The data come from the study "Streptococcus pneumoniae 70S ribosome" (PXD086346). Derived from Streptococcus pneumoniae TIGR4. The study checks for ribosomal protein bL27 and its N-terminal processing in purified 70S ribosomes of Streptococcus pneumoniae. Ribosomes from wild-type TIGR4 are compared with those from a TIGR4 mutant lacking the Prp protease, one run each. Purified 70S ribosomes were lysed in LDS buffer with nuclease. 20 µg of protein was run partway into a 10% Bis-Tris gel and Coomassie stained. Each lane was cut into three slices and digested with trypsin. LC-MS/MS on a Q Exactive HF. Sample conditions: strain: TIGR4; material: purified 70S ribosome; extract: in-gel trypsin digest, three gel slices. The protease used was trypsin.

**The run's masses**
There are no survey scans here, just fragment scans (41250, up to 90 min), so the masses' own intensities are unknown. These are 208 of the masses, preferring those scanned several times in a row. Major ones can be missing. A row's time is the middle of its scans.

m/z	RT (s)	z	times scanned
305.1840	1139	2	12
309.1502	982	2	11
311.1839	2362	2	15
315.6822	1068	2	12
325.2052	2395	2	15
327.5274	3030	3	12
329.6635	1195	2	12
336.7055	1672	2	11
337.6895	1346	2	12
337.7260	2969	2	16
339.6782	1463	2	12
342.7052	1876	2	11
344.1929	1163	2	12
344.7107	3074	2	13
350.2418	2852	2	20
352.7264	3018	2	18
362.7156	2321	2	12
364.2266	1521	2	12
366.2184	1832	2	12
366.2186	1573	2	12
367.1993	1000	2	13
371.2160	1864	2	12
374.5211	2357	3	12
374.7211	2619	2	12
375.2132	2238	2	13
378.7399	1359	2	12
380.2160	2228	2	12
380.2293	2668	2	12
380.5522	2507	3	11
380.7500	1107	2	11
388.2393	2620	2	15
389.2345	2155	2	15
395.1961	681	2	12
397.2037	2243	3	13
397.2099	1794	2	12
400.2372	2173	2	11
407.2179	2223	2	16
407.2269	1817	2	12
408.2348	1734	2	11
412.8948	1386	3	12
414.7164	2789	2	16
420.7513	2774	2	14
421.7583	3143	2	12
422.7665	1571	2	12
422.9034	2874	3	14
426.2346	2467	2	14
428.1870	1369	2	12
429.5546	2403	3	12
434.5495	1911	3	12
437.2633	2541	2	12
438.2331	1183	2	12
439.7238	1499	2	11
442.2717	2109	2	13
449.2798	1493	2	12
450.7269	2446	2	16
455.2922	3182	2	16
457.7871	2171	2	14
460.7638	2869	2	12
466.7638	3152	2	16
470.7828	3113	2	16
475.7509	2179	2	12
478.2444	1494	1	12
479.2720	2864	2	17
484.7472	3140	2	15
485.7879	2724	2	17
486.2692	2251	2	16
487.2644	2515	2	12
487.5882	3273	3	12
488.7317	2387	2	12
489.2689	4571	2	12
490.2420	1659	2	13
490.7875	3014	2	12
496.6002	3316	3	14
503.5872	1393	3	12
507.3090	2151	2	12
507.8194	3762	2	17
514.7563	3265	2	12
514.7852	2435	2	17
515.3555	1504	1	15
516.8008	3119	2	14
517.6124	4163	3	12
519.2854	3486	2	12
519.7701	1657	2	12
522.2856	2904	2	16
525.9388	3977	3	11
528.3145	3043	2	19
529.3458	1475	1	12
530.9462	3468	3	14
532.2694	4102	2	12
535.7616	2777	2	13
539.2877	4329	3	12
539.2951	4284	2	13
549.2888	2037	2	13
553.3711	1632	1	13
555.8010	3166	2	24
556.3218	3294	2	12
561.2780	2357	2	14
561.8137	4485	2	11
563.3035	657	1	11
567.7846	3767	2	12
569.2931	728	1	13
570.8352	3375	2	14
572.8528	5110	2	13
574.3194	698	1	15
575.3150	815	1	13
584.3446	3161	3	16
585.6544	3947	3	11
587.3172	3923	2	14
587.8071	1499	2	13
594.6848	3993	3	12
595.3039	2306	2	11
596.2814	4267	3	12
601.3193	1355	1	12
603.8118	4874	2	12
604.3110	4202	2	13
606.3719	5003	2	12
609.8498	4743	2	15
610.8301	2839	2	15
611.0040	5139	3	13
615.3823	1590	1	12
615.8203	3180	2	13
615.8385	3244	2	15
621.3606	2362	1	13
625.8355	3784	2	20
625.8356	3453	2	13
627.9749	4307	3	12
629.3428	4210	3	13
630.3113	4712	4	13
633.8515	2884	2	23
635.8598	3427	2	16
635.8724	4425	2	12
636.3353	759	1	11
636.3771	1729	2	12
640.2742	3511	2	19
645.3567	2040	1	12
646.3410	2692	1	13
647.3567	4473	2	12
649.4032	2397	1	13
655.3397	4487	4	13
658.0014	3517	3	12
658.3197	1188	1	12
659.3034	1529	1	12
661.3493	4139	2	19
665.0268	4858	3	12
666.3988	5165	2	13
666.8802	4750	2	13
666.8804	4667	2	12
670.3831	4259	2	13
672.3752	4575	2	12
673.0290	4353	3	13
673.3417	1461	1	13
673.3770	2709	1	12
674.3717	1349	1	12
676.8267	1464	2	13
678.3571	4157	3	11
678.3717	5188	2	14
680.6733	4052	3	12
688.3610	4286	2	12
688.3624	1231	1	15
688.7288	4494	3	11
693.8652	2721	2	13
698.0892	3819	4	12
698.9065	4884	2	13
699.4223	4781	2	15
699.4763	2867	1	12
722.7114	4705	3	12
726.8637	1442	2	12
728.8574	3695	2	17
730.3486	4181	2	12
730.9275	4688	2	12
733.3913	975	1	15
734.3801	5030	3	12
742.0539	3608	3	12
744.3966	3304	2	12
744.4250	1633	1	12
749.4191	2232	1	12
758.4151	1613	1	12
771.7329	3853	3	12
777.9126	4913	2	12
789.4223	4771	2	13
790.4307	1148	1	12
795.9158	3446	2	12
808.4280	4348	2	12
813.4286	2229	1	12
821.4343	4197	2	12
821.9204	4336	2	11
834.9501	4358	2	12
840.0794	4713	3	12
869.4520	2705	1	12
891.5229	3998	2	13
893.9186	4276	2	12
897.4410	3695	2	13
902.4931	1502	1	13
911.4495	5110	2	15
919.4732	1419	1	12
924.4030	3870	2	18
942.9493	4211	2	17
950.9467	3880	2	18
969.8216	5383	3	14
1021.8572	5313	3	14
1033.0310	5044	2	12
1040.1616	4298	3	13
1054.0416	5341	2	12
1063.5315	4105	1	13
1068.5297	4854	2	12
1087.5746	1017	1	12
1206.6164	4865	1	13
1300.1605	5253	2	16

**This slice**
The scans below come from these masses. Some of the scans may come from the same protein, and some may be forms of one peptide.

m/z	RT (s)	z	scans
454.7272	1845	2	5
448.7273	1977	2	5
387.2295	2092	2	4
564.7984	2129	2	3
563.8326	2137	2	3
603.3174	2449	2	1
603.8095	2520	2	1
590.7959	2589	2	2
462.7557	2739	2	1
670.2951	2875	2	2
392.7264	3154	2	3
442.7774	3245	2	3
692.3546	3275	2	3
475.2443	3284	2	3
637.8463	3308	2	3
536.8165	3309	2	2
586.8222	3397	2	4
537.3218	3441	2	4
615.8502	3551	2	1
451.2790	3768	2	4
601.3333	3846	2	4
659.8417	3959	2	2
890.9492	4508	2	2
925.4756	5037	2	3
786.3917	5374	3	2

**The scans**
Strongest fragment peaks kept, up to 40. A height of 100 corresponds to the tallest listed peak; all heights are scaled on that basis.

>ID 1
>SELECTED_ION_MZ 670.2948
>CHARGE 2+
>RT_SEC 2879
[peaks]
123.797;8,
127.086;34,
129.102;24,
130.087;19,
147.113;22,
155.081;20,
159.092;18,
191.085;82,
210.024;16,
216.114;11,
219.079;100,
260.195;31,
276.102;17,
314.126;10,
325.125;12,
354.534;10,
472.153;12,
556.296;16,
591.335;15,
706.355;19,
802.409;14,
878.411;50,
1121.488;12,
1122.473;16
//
ID: M[Oxidation]AGWGDDTTEIK (99%)
Source protein: Putative zinc metalloprotease SP_0263 (SP_0263, Q97SR2) (or a close relative)
Assigned peaks: y1-H2O at 129.102, y1-NH3 at 130.087, y1 at 147.113, b2-CH4SO at 155.081, imm. W at 159.092, a2 at 191.085, b2 at 219.079, y2 at 260.195, b3 at 276.102, y5 at 591.335, y6 at 706.355, y8 at 878.411

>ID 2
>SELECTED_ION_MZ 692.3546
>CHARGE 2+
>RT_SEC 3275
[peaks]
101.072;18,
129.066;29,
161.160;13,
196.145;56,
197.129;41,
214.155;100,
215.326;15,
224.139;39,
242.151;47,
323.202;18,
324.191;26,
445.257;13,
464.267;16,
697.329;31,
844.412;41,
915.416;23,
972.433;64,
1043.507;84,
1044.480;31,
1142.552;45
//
ID: QIVAGAFSYSGQR (90%)
Source protein: NADP-dependent glyceraldehyde-3-phosphate dehydrogenase (gapN, A0A0H2UQ00)
Assigned peaks: a1 at 101.072, int(AG) at 129.066, a2 at 214.155, b2-H2O at 224.139, b2 at 242.151, b3-H2O at 323.202, b3-NH3 at 324.191, y6 at 697.329, y8 at 915.416, y10 at 1043.507, y11 at 1142.552

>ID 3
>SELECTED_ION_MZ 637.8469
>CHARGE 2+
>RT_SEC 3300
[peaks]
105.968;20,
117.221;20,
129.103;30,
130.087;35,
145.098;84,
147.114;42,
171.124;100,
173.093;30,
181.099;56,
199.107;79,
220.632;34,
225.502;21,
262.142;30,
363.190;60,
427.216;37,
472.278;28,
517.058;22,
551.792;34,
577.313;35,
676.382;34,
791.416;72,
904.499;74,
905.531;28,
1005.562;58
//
ID: TAPTLDVTISEK (99%)
Source protein: Putative zinc metalloprotease SP_0263 (SP_0263, Q97SR2) (or a close relative)
Assigned peaks: y1-H2O at 129.103, y1-NH3 at 130.087, a2 at 145.098, y1 at 147.114, b2 at 173.093, int(PT-H2O) at 181.099, int(PT) at 199.107, y3 at 363.190, y10^2 at 551.792, y5 at 577.313, y6 at 676.382, y7 at 791.416, y8 at 904.499, y9 at 1005.562

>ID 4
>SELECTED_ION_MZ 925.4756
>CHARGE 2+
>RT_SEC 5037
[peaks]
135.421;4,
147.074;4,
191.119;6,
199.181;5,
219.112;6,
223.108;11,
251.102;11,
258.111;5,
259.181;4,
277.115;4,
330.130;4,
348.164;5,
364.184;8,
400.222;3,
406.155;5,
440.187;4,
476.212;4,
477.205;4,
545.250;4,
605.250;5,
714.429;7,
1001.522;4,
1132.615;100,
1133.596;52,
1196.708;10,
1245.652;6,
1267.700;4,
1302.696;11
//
ID: AFEEAGIPAGVFNTITGR (90%)
Source protein: NADP-dependent glyceraldehyde-3-phosphate dehydrogenase (gapN, A0A0H2UQ00)
Assigned peaks: a2 at 191.119, b2 at 219.112, int(FE) at 277.115, int(EEA) at 330.130, b4 at 477.205, b6 at 605.250, y11 at 1132.615, y13 at 1302.696

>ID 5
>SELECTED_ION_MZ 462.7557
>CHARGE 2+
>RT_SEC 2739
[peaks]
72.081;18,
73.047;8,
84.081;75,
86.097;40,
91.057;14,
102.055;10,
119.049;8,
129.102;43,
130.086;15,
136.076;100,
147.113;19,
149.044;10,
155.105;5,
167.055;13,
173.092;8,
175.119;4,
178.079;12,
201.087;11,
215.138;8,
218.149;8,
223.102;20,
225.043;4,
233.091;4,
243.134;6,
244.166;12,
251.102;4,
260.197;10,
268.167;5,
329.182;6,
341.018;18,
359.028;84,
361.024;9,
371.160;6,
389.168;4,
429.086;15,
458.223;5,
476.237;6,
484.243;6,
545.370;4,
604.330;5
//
ID: YSEATLIK (98%)
Source protein: DNA topoisomerase 1 (topA, A0A0H2UQH1)
Assigned peaks: imm. K-NH3 at 84.081, imm. L/I at 86.097, imm. E at 102.055, y1-H2O at 129.102, y1-NH3 at 130.086, imm. Y at 136.076, y1 at 147.113, b2-H2O at 233.091, b2 at 251.102, y2 at 260.197, int(SEAT) at 389.168, y5 at 545.370

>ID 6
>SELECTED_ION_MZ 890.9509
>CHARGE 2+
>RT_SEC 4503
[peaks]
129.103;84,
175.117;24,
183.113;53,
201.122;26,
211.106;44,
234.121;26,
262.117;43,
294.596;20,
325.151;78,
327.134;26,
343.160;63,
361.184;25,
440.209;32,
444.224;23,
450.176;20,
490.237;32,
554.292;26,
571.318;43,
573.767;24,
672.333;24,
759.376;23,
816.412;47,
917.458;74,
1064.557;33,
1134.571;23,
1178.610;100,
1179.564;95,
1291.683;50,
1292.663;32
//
ID: EVNFINFTGSTPIGER (99%)
Source protein: NADP-dependent glyceraldehyde-3-phosphate dehydrogenase (gapN, A0A0H2UQ00)
Assigned peaks: y1 at 175.117, a2 at 201.122, b2-H2O at 211.106, int(NF-CO) at 234.121, int(NF) at 262.117, b3-H2O at 325.151, b3 at 343.160, y3 at 361.184, b4 at 490.237, y5-NH3 at 554.292, y5 at 571.318, y8 at 816.412, y9 at 917.458, y10 at 1064.557, y12 at 1291.683

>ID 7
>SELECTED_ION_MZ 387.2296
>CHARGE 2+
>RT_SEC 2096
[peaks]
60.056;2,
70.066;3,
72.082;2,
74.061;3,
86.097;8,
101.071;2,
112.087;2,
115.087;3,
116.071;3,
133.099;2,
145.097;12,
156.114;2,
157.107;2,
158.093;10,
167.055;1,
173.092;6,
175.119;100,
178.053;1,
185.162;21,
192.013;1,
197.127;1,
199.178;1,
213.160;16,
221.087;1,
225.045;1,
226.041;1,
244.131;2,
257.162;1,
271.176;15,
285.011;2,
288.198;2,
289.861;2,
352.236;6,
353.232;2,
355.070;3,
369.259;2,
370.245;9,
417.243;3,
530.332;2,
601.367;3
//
ID: TAAILER (95%)
Source protein: NADP-dependent glyceraldehyde-3-phosphate dehydrogenase (gapN, A0A0H2UQ00)
Assigned peaks: a1 at 74.061, imm. L/I at 86.097, imm. R-NH3 at 112.087, a2 at 145.097, y1-H2O at 157.107, y1-NH3 at 158.093, b2 at 173.092, y1 at 175.119, b3 at 244.131, y3 at 417.243, y4 at 530.332, y5 at 601.367

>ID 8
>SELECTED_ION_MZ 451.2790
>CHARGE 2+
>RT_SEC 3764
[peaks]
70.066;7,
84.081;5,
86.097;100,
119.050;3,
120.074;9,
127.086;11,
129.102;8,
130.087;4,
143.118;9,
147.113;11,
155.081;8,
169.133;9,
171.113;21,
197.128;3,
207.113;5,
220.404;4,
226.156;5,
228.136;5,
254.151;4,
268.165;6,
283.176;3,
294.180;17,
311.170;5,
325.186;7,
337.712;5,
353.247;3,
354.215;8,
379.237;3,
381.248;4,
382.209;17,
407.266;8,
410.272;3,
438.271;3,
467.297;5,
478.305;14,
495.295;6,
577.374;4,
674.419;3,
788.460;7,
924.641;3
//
ID: LGGPVAIFK (99%)
Source protein: Putative zinc metalloprotease SP_0263 (SP_0263, Q97SR2) (or a close relative)
Assigned peaks: imm. P at 70.066, imm. K-NH3 at 84.081, imm. L/I at 86.097, int(GP-CO) at 127.086, y1-H2O at 129.102, y1-NH3 at 130.087, a2 at 143.118, y1 at 147.113, int(GP) at 155.081, int(PV-CO) at 169.133, b2 at 171.113, int(PV) at 197.128, b3 at 228.136, int(GPV) at 254.151, int(PVA) at 268.165, y2 at 294.180, int(GGPV) at 311.170, b4 at 325.186, y6^2 at 337.712, int(PVAI) at 381.248, y3 at 407.266, a6 at 467.297, y4 at 478.305, b6 at 495.295, y5 at 577.374, y6 at 674.419, y8 at 788.460

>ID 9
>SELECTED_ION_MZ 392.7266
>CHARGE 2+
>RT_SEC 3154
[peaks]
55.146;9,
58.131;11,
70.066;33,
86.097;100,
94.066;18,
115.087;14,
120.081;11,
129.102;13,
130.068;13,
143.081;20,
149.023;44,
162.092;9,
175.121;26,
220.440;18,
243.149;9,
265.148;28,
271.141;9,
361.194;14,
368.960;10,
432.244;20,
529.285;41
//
ID: AALPAWR (95%)
Source protein: NADP-dependent glyceraldehyde-3-phosphate dehydrogenase (gapN, A0A0H2UQ00)
Assigned peaks: imm. P at 70.066, imm. L/I at 86.097, a2 at 115.087, b2 at 143.081, y1 at 175.121, y4^2 at 265.148, y2 at 361.194, y4 at 529.285

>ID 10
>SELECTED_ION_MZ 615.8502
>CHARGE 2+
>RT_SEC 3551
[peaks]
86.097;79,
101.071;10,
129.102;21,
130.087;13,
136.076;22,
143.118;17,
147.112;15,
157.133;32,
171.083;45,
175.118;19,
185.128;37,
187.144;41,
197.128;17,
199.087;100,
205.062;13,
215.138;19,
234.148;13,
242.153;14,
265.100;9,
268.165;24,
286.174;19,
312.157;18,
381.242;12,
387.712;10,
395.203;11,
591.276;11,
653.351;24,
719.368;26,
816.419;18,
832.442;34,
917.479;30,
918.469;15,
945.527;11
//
ID: LATLLQEEVSK (99%)
Source protein: NADP-dependent glyceraldehyde-3-phosphate dehydrogenase (gapN, A0A0H2UQ00)
Assigned peaks: imm. L/I at 86.097, imm. Q at 101.071, y1-H2O at 129.102, y1-NH3 at 130.087, y1 at 147.112, a2 at 157.133, b2 at 185.128, y2 at 234.148, b3-H2O at 268.165, b3 at 286.174, y6 at 719.368, y7 at 832.442, y8 at 945.527

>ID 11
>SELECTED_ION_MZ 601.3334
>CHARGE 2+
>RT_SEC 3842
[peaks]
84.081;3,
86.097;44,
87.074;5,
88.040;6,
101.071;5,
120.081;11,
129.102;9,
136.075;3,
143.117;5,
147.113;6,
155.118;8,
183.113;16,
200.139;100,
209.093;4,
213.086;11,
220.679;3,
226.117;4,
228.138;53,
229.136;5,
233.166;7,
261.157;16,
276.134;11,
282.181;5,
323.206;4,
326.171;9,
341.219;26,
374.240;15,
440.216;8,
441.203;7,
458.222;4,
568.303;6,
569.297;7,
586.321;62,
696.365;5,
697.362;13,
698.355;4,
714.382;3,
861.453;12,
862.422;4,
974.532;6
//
ID: NLIFQPDLNK (99%)
Source protein: Putative zinc metalloprotease SP_0263 (SP_0263, Q97SR2) (or a close relative)
Assigned peaks: imm. K-NH3 at 84.081, imm. L/I at 86.097, imm. D at 88.040, imm. Q at 101.071, imm. F at 120.081, y1-H2O at 129.102, y1 at 147.113, a2 at 200.139, int(PD) at 213.086, int(QP) at 226.117, b2 at 228.138, y2 at 261.157, int(FQ) at 276.134, b3-H2O at 323.206, int(PDL) at 326.171, b3 at 341.219, y3 at 374.240, int(PDLN) at 440.216, y5-H2O at 568.303, y5-NH3 at 569.297, y5 at 586.321, b6-NH3 at 696.365, y6-NH3 at 697.362, y6 at 714.382, y7 at 861.453, y8 at 974.532

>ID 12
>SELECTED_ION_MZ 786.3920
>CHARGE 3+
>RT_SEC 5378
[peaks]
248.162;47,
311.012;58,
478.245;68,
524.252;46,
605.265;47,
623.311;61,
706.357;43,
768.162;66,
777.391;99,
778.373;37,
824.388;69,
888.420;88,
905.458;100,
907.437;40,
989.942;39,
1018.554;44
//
ID: IGSHEVSNWESLIQAVETETK (90%)
Source protein: Putative zinc metalloprotease SP_0263 (SP_0263, Q97SR2) (or a close relative)
Assigned peaks: y2 at 248.162, y4 at 478.245, b5 at 524.252, b11-NH3^2 at 605.265, b6 at 623.311, y6 at 706.357, y7 at 777.391, b8 at 824.388, y8-NH3 at 888.420, y8 at 905.458, y9 at 1018.554

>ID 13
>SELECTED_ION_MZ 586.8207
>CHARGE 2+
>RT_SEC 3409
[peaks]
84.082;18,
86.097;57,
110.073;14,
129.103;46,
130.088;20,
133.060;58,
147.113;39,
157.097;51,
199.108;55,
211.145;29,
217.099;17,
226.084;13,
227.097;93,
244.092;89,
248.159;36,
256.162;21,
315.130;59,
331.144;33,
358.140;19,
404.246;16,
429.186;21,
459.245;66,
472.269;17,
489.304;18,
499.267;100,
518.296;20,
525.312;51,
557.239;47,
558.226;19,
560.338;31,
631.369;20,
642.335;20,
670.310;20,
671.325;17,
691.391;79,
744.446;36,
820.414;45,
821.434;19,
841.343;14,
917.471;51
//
ID: VGVPEMAQITK (99%)
Source protein: Putative zinc metalloprotease SP_0263 (SP_0263, Q97SR2)
Assigned peaks: imm. L/I at 86.097, a2 at 129.103, y1-NH3 at 130.088, y1 at 147.113, b2 at 157.097, y2 at 248.159, b3 at 256.162, int(MAQ) at 331.144, int(PEM) at 358.140, y8^2 at 459.245, y4-NH3 at 472.269, y4 at 489.304, int(PEMAQ) at 557.239, y5 at 560.338, y6 at 691.391, y7 at 820.414, y8 at 917.471

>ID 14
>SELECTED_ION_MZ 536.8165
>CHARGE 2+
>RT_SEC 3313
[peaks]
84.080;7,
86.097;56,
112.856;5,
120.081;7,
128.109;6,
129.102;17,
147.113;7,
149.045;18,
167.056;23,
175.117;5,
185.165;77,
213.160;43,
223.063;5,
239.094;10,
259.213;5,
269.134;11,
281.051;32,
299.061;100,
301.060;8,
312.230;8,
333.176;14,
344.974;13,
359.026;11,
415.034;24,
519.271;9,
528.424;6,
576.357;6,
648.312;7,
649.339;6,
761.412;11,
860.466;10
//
ID: VIVLESVADK (80%) / VLVLESVADK (15%)
Source protein: NADP-dependent glyceraldehyde-3-phosphate dehydrogenase (gapN, A0A0H2UQ00)
Assigned peaks under the best match: imm. K-NH3 at 84.080, imm. L/I at 86.097, y1-H2O at 129.102, y1 at 147.113, a2 at 185.165, b2 at 213.160, b3 at 312.230, y3 at 333.176, y5 at 519.271, y6 at 648.312, y7 at 761.412, y8 at 860.466

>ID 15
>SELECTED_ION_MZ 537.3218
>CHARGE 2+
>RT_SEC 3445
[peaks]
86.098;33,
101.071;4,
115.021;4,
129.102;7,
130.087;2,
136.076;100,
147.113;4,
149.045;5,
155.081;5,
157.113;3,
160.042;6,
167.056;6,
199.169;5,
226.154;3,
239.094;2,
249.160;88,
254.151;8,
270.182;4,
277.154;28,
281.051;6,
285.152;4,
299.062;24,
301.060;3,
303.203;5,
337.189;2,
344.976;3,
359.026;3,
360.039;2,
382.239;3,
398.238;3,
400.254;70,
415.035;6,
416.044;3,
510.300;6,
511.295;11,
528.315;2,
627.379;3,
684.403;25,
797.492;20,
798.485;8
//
ID: YLLGVQPGVK (70%) / YILGVQPGVK (30%)
Source protein: Putative zinc metalloprotease SP_0263 (SP_0263, Q97SR2) (or a close relative)
Assigned peaks under the best match: imm. L/I at 86.098, imm. Q at 101.071, y1-H2O at 129.102, y1-NH3 at 130.087, imm. Y at 136.076, y1 at 147.113, int(PG) at 155.081, a2 at 249.160, int(PGV) at 254.151, int(LGV) at 270.182, b2 at 277.154, y3 at 303.203, int(LGVQ) at 398.238, y4 at 400.254, y5-NH3 at 511.295, y5 at 528.315, y6 at 627.379, y7 at 684.403, y8 at 797.492

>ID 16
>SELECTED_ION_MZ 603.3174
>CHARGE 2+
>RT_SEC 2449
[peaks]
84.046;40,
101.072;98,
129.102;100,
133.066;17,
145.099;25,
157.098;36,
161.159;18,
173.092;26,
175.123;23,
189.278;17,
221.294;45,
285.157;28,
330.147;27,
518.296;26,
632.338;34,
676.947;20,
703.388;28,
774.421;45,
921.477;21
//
ID: GVQFAANGSQVK (90%)
Source protein: DNA topoisomerase 1 (topA, A0A0H2UQH1)
Assigned peaks: imm. Q-NH3 at 84.046, imm. Q at 101.072, a2 at 129.102, b2 at 157.098, b3 at 285.157, y5 at 518.296, y6 at 632.338, y8 at 774.421, y9 at 921.477

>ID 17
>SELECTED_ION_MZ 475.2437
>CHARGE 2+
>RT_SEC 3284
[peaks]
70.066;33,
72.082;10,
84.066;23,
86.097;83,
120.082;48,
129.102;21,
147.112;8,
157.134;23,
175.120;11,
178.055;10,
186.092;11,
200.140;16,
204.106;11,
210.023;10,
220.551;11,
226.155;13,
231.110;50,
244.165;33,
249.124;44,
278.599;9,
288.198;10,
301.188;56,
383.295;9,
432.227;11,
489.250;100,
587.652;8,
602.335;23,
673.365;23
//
ID: EFAIGMGPK (99%)
Source protein: Putative zinc metalloprotease SP_0263 (SP_0263, Q97SR2) (or a close relative)
Assigned peaks: imm. P at 70.066, imm. L/I at 86.097, imm. F at 120.082, y1-H2O at 129.102, y1 at 147.112, y2-H2O at 226.155, y2 at 244.165, a2 at 249.124, y3 at 301.188, y4 at 432.227, y5 at 489.250, y6 at 602.335, y7 at 673.365

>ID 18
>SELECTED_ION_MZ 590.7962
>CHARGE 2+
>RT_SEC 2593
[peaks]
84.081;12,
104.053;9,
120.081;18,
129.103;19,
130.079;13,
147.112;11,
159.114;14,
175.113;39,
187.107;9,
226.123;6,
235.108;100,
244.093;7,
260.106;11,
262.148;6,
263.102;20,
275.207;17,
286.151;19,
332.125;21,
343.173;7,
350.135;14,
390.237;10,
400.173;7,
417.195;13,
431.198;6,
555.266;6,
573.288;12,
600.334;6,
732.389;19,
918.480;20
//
ID: DFSVDQVDKK (99%)
Source protein: DNA topoisomerase 1 (topA, A0A0H2UQH1)
Assigned peaks: imm. K-NH3 at 84.081, imm. F at 120.081, y1-H2O at 129.103, y1 at 147.112, int(SV-CO) at 159.114, int(SV) at 187.107, a2 at 235.108, int(DQ) at 244.093, b2 at 263.102, y2 at 275.207, b3-H2O at 332.125, b3 at 350.135, y3 at 390.237, b4-H2O at 431.198, y5-NH3 at 600.334, y6 at 732.389, y8 at 918.480

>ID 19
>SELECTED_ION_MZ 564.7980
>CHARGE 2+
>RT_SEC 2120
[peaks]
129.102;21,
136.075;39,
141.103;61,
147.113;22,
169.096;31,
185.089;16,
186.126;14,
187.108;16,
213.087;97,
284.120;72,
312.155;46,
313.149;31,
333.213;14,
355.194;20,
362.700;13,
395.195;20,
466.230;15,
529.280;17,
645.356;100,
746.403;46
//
ID: APDVTPSQVSK (99%)
Source protein: Transcriptional regulator, MarR family (SP_0416, A0A0H2UNJ1)
Assigned peaks: y1-H2O at 129.102, a2 at 141.103, y1 at 147.113, b2 at 169.096, int(VS) at 187.108, int(PD) at 213.087, int(PDV) at 312.155, int(PSQ) at 313.149, y3 at 333.213, b5-H2O at 466.230, y10^2 at 529.280, y6 at 645.356, y7 at 746.403

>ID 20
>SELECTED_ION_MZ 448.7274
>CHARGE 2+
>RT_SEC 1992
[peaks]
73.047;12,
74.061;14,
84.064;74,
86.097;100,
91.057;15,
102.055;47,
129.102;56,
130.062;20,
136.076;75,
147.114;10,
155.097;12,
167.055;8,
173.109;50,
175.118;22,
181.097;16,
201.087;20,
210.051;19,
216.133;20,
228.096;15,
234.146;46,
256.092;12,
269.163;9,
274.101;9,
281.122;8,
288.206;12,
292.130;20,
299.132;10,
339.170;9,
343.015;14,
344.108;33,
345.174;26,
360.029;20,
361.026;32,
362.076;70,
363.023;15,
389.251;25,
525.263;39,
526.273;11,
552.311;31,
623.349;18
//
ID: DGTAYTIR (99%)
Source protein: Putative zinc metalloprotease SP_0263 (SP_0263, Q97SR2) (or a close relative)
Assigned peaks: imm. T at 74.061, imm. L/I at 86.097, imm. Y at 136.076, y1 at 175.118, b3-H2O at 256.092, b3 at 274.101, y2 at 288.206, y3 at 389.251, y4 at 552.311, y5 at 623.349

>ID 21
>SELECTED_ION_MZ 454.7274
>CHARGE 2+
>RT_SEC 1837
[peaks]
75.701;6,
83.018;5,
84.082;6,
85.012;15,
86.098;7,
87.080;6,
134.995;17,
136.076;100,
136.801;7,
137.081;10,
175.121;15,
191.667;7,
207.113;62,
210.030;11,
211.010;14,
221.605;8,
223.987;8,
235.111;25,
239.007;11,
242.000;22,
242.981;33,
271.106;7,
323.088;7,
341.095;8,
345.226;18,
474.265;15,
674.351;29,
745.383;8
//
ID: YAAEEGLR (99%)
Source protein: NADP-dependent glyceraldehyde-3-phosphate dehydrogenase (gapN, A0A0H2UQ00)
Assigned peaks: imm. L/I at 86.098, imm. Y at 136.076, y1 at 175.121, a2 at 207.113, b2 at 235.111, y3 at 345.226, y4 at 474.265, y6 at 674.351, y7 at 745.383

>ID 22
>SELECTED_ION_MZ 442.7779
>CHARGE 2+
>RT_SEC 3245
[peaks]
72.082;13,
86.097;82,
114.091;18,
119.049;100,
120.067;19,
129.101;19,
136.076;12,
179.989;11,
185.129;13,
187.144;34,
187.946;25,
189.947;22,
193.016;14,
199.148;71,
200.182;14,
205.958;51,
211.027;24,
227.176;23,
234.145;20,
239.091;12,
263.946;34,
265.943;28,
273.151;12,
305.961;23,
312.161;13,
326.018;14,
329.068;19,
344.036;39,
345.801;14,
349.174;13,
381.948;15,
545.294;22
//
ID: LILPVDSK (98%)
Source protein: Phosphoglycerate kinase (pgk, Q97S89)
Assigned peaks: imm. V at 72.082, imm. L/I at 86.097, y1-H2O at 129.101, b2 at 227.176, y2 at 234.145, y5^2 at 273.151, y3 at 349.174, y5 at 545.294

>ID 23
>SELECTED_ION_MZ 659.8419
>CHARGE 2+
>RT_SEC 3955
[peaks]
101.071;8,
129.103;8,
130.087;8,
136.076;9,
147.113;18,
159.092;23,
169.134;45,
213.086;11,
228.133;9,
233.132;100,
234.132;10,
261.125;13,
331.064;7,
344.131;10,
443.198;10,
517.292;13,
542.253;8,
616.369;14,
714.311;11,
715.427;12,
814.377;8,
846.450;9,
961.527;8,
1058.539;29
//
ID: M[Oxidation]LPDMVVGDVVK (90%)
Source protein: DNA topoisomerase 1 (topA, A0A0H2UQH1)
Assigned peaks: y1-NH3 at 130.087, y1 at 147.113, int(PD) at 213.086, a2 at 233.132, b2 at 261.125, y5 at 517.292, y6 at 616.369, y7 at 715.427, y10 at 1058.539

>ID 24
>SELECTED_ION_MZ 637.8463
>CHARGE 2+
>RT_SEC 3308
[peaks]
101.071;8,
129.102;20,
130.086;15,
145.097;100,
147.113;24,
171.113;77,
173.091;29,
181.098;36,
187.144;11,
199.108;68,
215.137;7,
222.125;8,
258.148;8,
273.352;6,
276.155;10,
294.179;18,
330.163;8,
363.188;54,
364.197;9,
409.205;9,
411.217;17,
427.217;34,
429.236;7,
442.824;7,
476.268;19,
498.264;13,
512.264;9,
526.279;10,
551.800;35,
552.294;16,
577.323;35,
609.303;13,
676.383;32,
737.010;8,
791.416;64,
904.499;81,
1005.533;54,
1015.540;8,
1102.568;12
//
The same precursor as scan 3 and at about the same time. Shared peaks include scan 3's b2, y1, y3, y5, y6, y7, y8 and y10^2.
ID: TAPTLDVTISEK (99%)
Source protein: Putative zinc metalloprotease SP_0263 (SP_0263, Q97SR2) (or a close relative)
Assigned peaks: y1-H2O at 129.102, y1-NH3 at 130.086, a2 at 145.097, y1 at 147.113, int(PT-CO) at 171.113, b2 at 173.091, int(PT-H2O) at 181.098, int(TL-CO) at 187.144, int(PT) at 199.108, int(TL) at 215.137, y2-H2O at 258.148, y2 at 276.155, int(TLD) at 330.163, y3 at 363.188, int(PTLD) at 427.217, int(TLDV) at 429.236, y4 at 476.268, y10^2 at 551.800, y5 at 577.323, y6 at 676.383, y7 at 791.416, y8 at 904.499, y9 at 1005.533

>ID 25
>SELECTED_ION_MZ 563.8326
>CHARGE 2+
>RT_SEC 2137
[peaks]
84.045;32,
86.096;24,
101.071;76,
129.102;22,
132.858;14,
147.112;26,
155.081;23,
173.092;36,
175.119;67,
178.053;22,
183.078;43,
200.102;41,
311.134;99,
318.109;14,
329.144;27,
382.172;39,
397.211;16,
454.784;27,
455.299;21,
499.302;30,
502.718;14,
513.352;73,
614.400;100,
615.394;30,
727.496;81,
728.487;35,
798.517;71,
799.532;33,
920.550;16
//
ID: EAQALTPIKR (99%)
Source protein: NADP-dependent glyceraldehyde-3-phosphate dehydrogenase (gapN, A0A0H2UQ00)
Assigned peaks: imm. E-H2O at 84.045, imm. L/I at 86.096, imm. Q at 101.071, a2 at 173.092, y1 at 175.119, b2-H2O at 183.078, int(AQ) at 200.102, b3-H2O at 311.134, b3 at 329.144, b4-H2O at 382.172, y8-H2O^2 at 454.784, y9^2 at 499.302, y4 at 513.352, y5 at 614.400, y6 at 727.496, y7 at 798.517

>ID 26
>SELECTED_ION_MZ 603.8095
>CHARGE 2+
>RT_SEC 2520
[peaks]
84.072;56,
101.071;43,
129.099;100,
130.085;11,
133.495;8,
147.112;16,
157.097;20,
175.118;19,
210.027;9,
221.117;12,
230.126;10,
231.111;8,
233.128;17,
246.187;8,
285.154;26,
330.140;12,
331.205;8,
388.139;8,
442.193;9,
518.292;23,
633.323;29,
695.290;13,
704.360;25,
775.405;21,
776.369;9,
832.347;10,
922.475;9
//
Against scan 16, this peptide measures about 0.98 Da heavier. Recurring here: that scan's b2, b3 and y5. Shifted by that mass: scan 16's y6 to 633.323, y8 to 775.405, y9 to 922.475.
ID: GVQFAAN[Deamidated]GSQVK (99%)
Source protein: DNA topoisomerase 1 (topA, A0A0H2UQH1)
Assigned peaks: imm. Q at 101.071, y1-NH3 at 130.085, y1 at 147.112, b2 at 157.097, b3 at 285.154, y5 at 518.292, y6 at 633.323, y7 at 704.360, y8 at 775.405, y9 at 922.475

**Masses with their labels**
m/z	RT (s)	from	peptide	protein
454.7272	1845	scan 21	YAAEEGLR	gapN
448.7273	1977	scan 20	DGTAYTIR	SP_0263 (or a close relative)
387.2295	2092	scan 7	TAAILER	gapN
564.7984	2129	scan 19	APDVTPSQVSK	Transcriptional regulator, MarR family (A0A0H2UNJ1)
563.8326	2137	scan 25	EAQALTPIKR	gapN
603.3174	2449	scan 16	GVQFAANGSQVK	topA
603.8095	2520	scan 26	GVQFAAN[Deamidated]GSQVK	topA
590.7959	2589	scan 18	DFSVDQVDKK	topA
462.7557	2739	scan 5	YSEATLIK	topA
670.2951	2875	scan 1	M[Oxidation]AGWGDDTTEIK	SP_0263 (or a close relative)
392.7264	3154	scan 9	AALPAWR	gapN
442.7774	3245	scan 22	LILPVDSK	pgk
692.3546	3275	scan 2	QIVAGAFSYSGQR	gapN
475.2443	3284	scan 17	EFAIGMGPK	SP_0263 (or a close relative)
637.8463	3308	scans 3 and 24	TAPTLDVTISEK	SP_0263 (or a close relative)
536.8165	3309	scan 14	VIVLESVADK (I or L uncertain)	gapN
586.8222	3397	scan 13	VGVPEMAQITK	SP_0263
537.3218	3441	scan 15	YLLGVQPGVK (I or L uncertain)	SP_0263 (or a close relative)
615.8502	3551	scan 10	LATLLQEEVSK	gapN
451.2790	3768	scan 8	LGGPVAIFK	SP_0263 (or a close relative)
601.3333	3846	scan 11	NLIFQPDLNK	SP_0263 (or a close relative)
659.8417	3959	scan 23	M[Oxidation]LPDMVVGDVVK	topA
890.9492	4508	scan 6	EVNFINFTGSTPIGER	gapN
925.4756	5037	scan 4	AFEEAGIPAGVFNTITGR	gapN
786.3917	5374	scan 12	IGSHEVSNWESLIQAVETETK	SP_0263 (or a close relative)

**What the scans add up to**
- Scans 1, 3, 8, 11, 12, 13, 15, 17, 20 and 24: 9 peptides of Putative zinc metalloprotease SP_0263 (SP_0263, Q97SR2). These scans cover residues 35-43, 51-58, 68-79, 216-247, 250-261, 278-287 and 314-332 of its 419 residues. 8 of the peptides could also come from a close relative.
- Scans 2, 4, 6, 7, 9, 10, 14, 21 and 25: 9 peptides of NADP-dependent glyceraldehyde-3-phosphate dehydrogenase (gapN, A0A0H2UQ00). These scans cover residues 50-56, 70-76, 109-116, 191-208, 221-236, 270-282, 289-309 and 344-353 of its 474 residues.
- Scans 5, 16, 18, 23 and 26: 4 peptides of DNA topoisomerase 1 (topA, A0A0H2UQH1). These scans cover residues 246-255, 408-419, 435-446 and 463-470 of its 699 residues.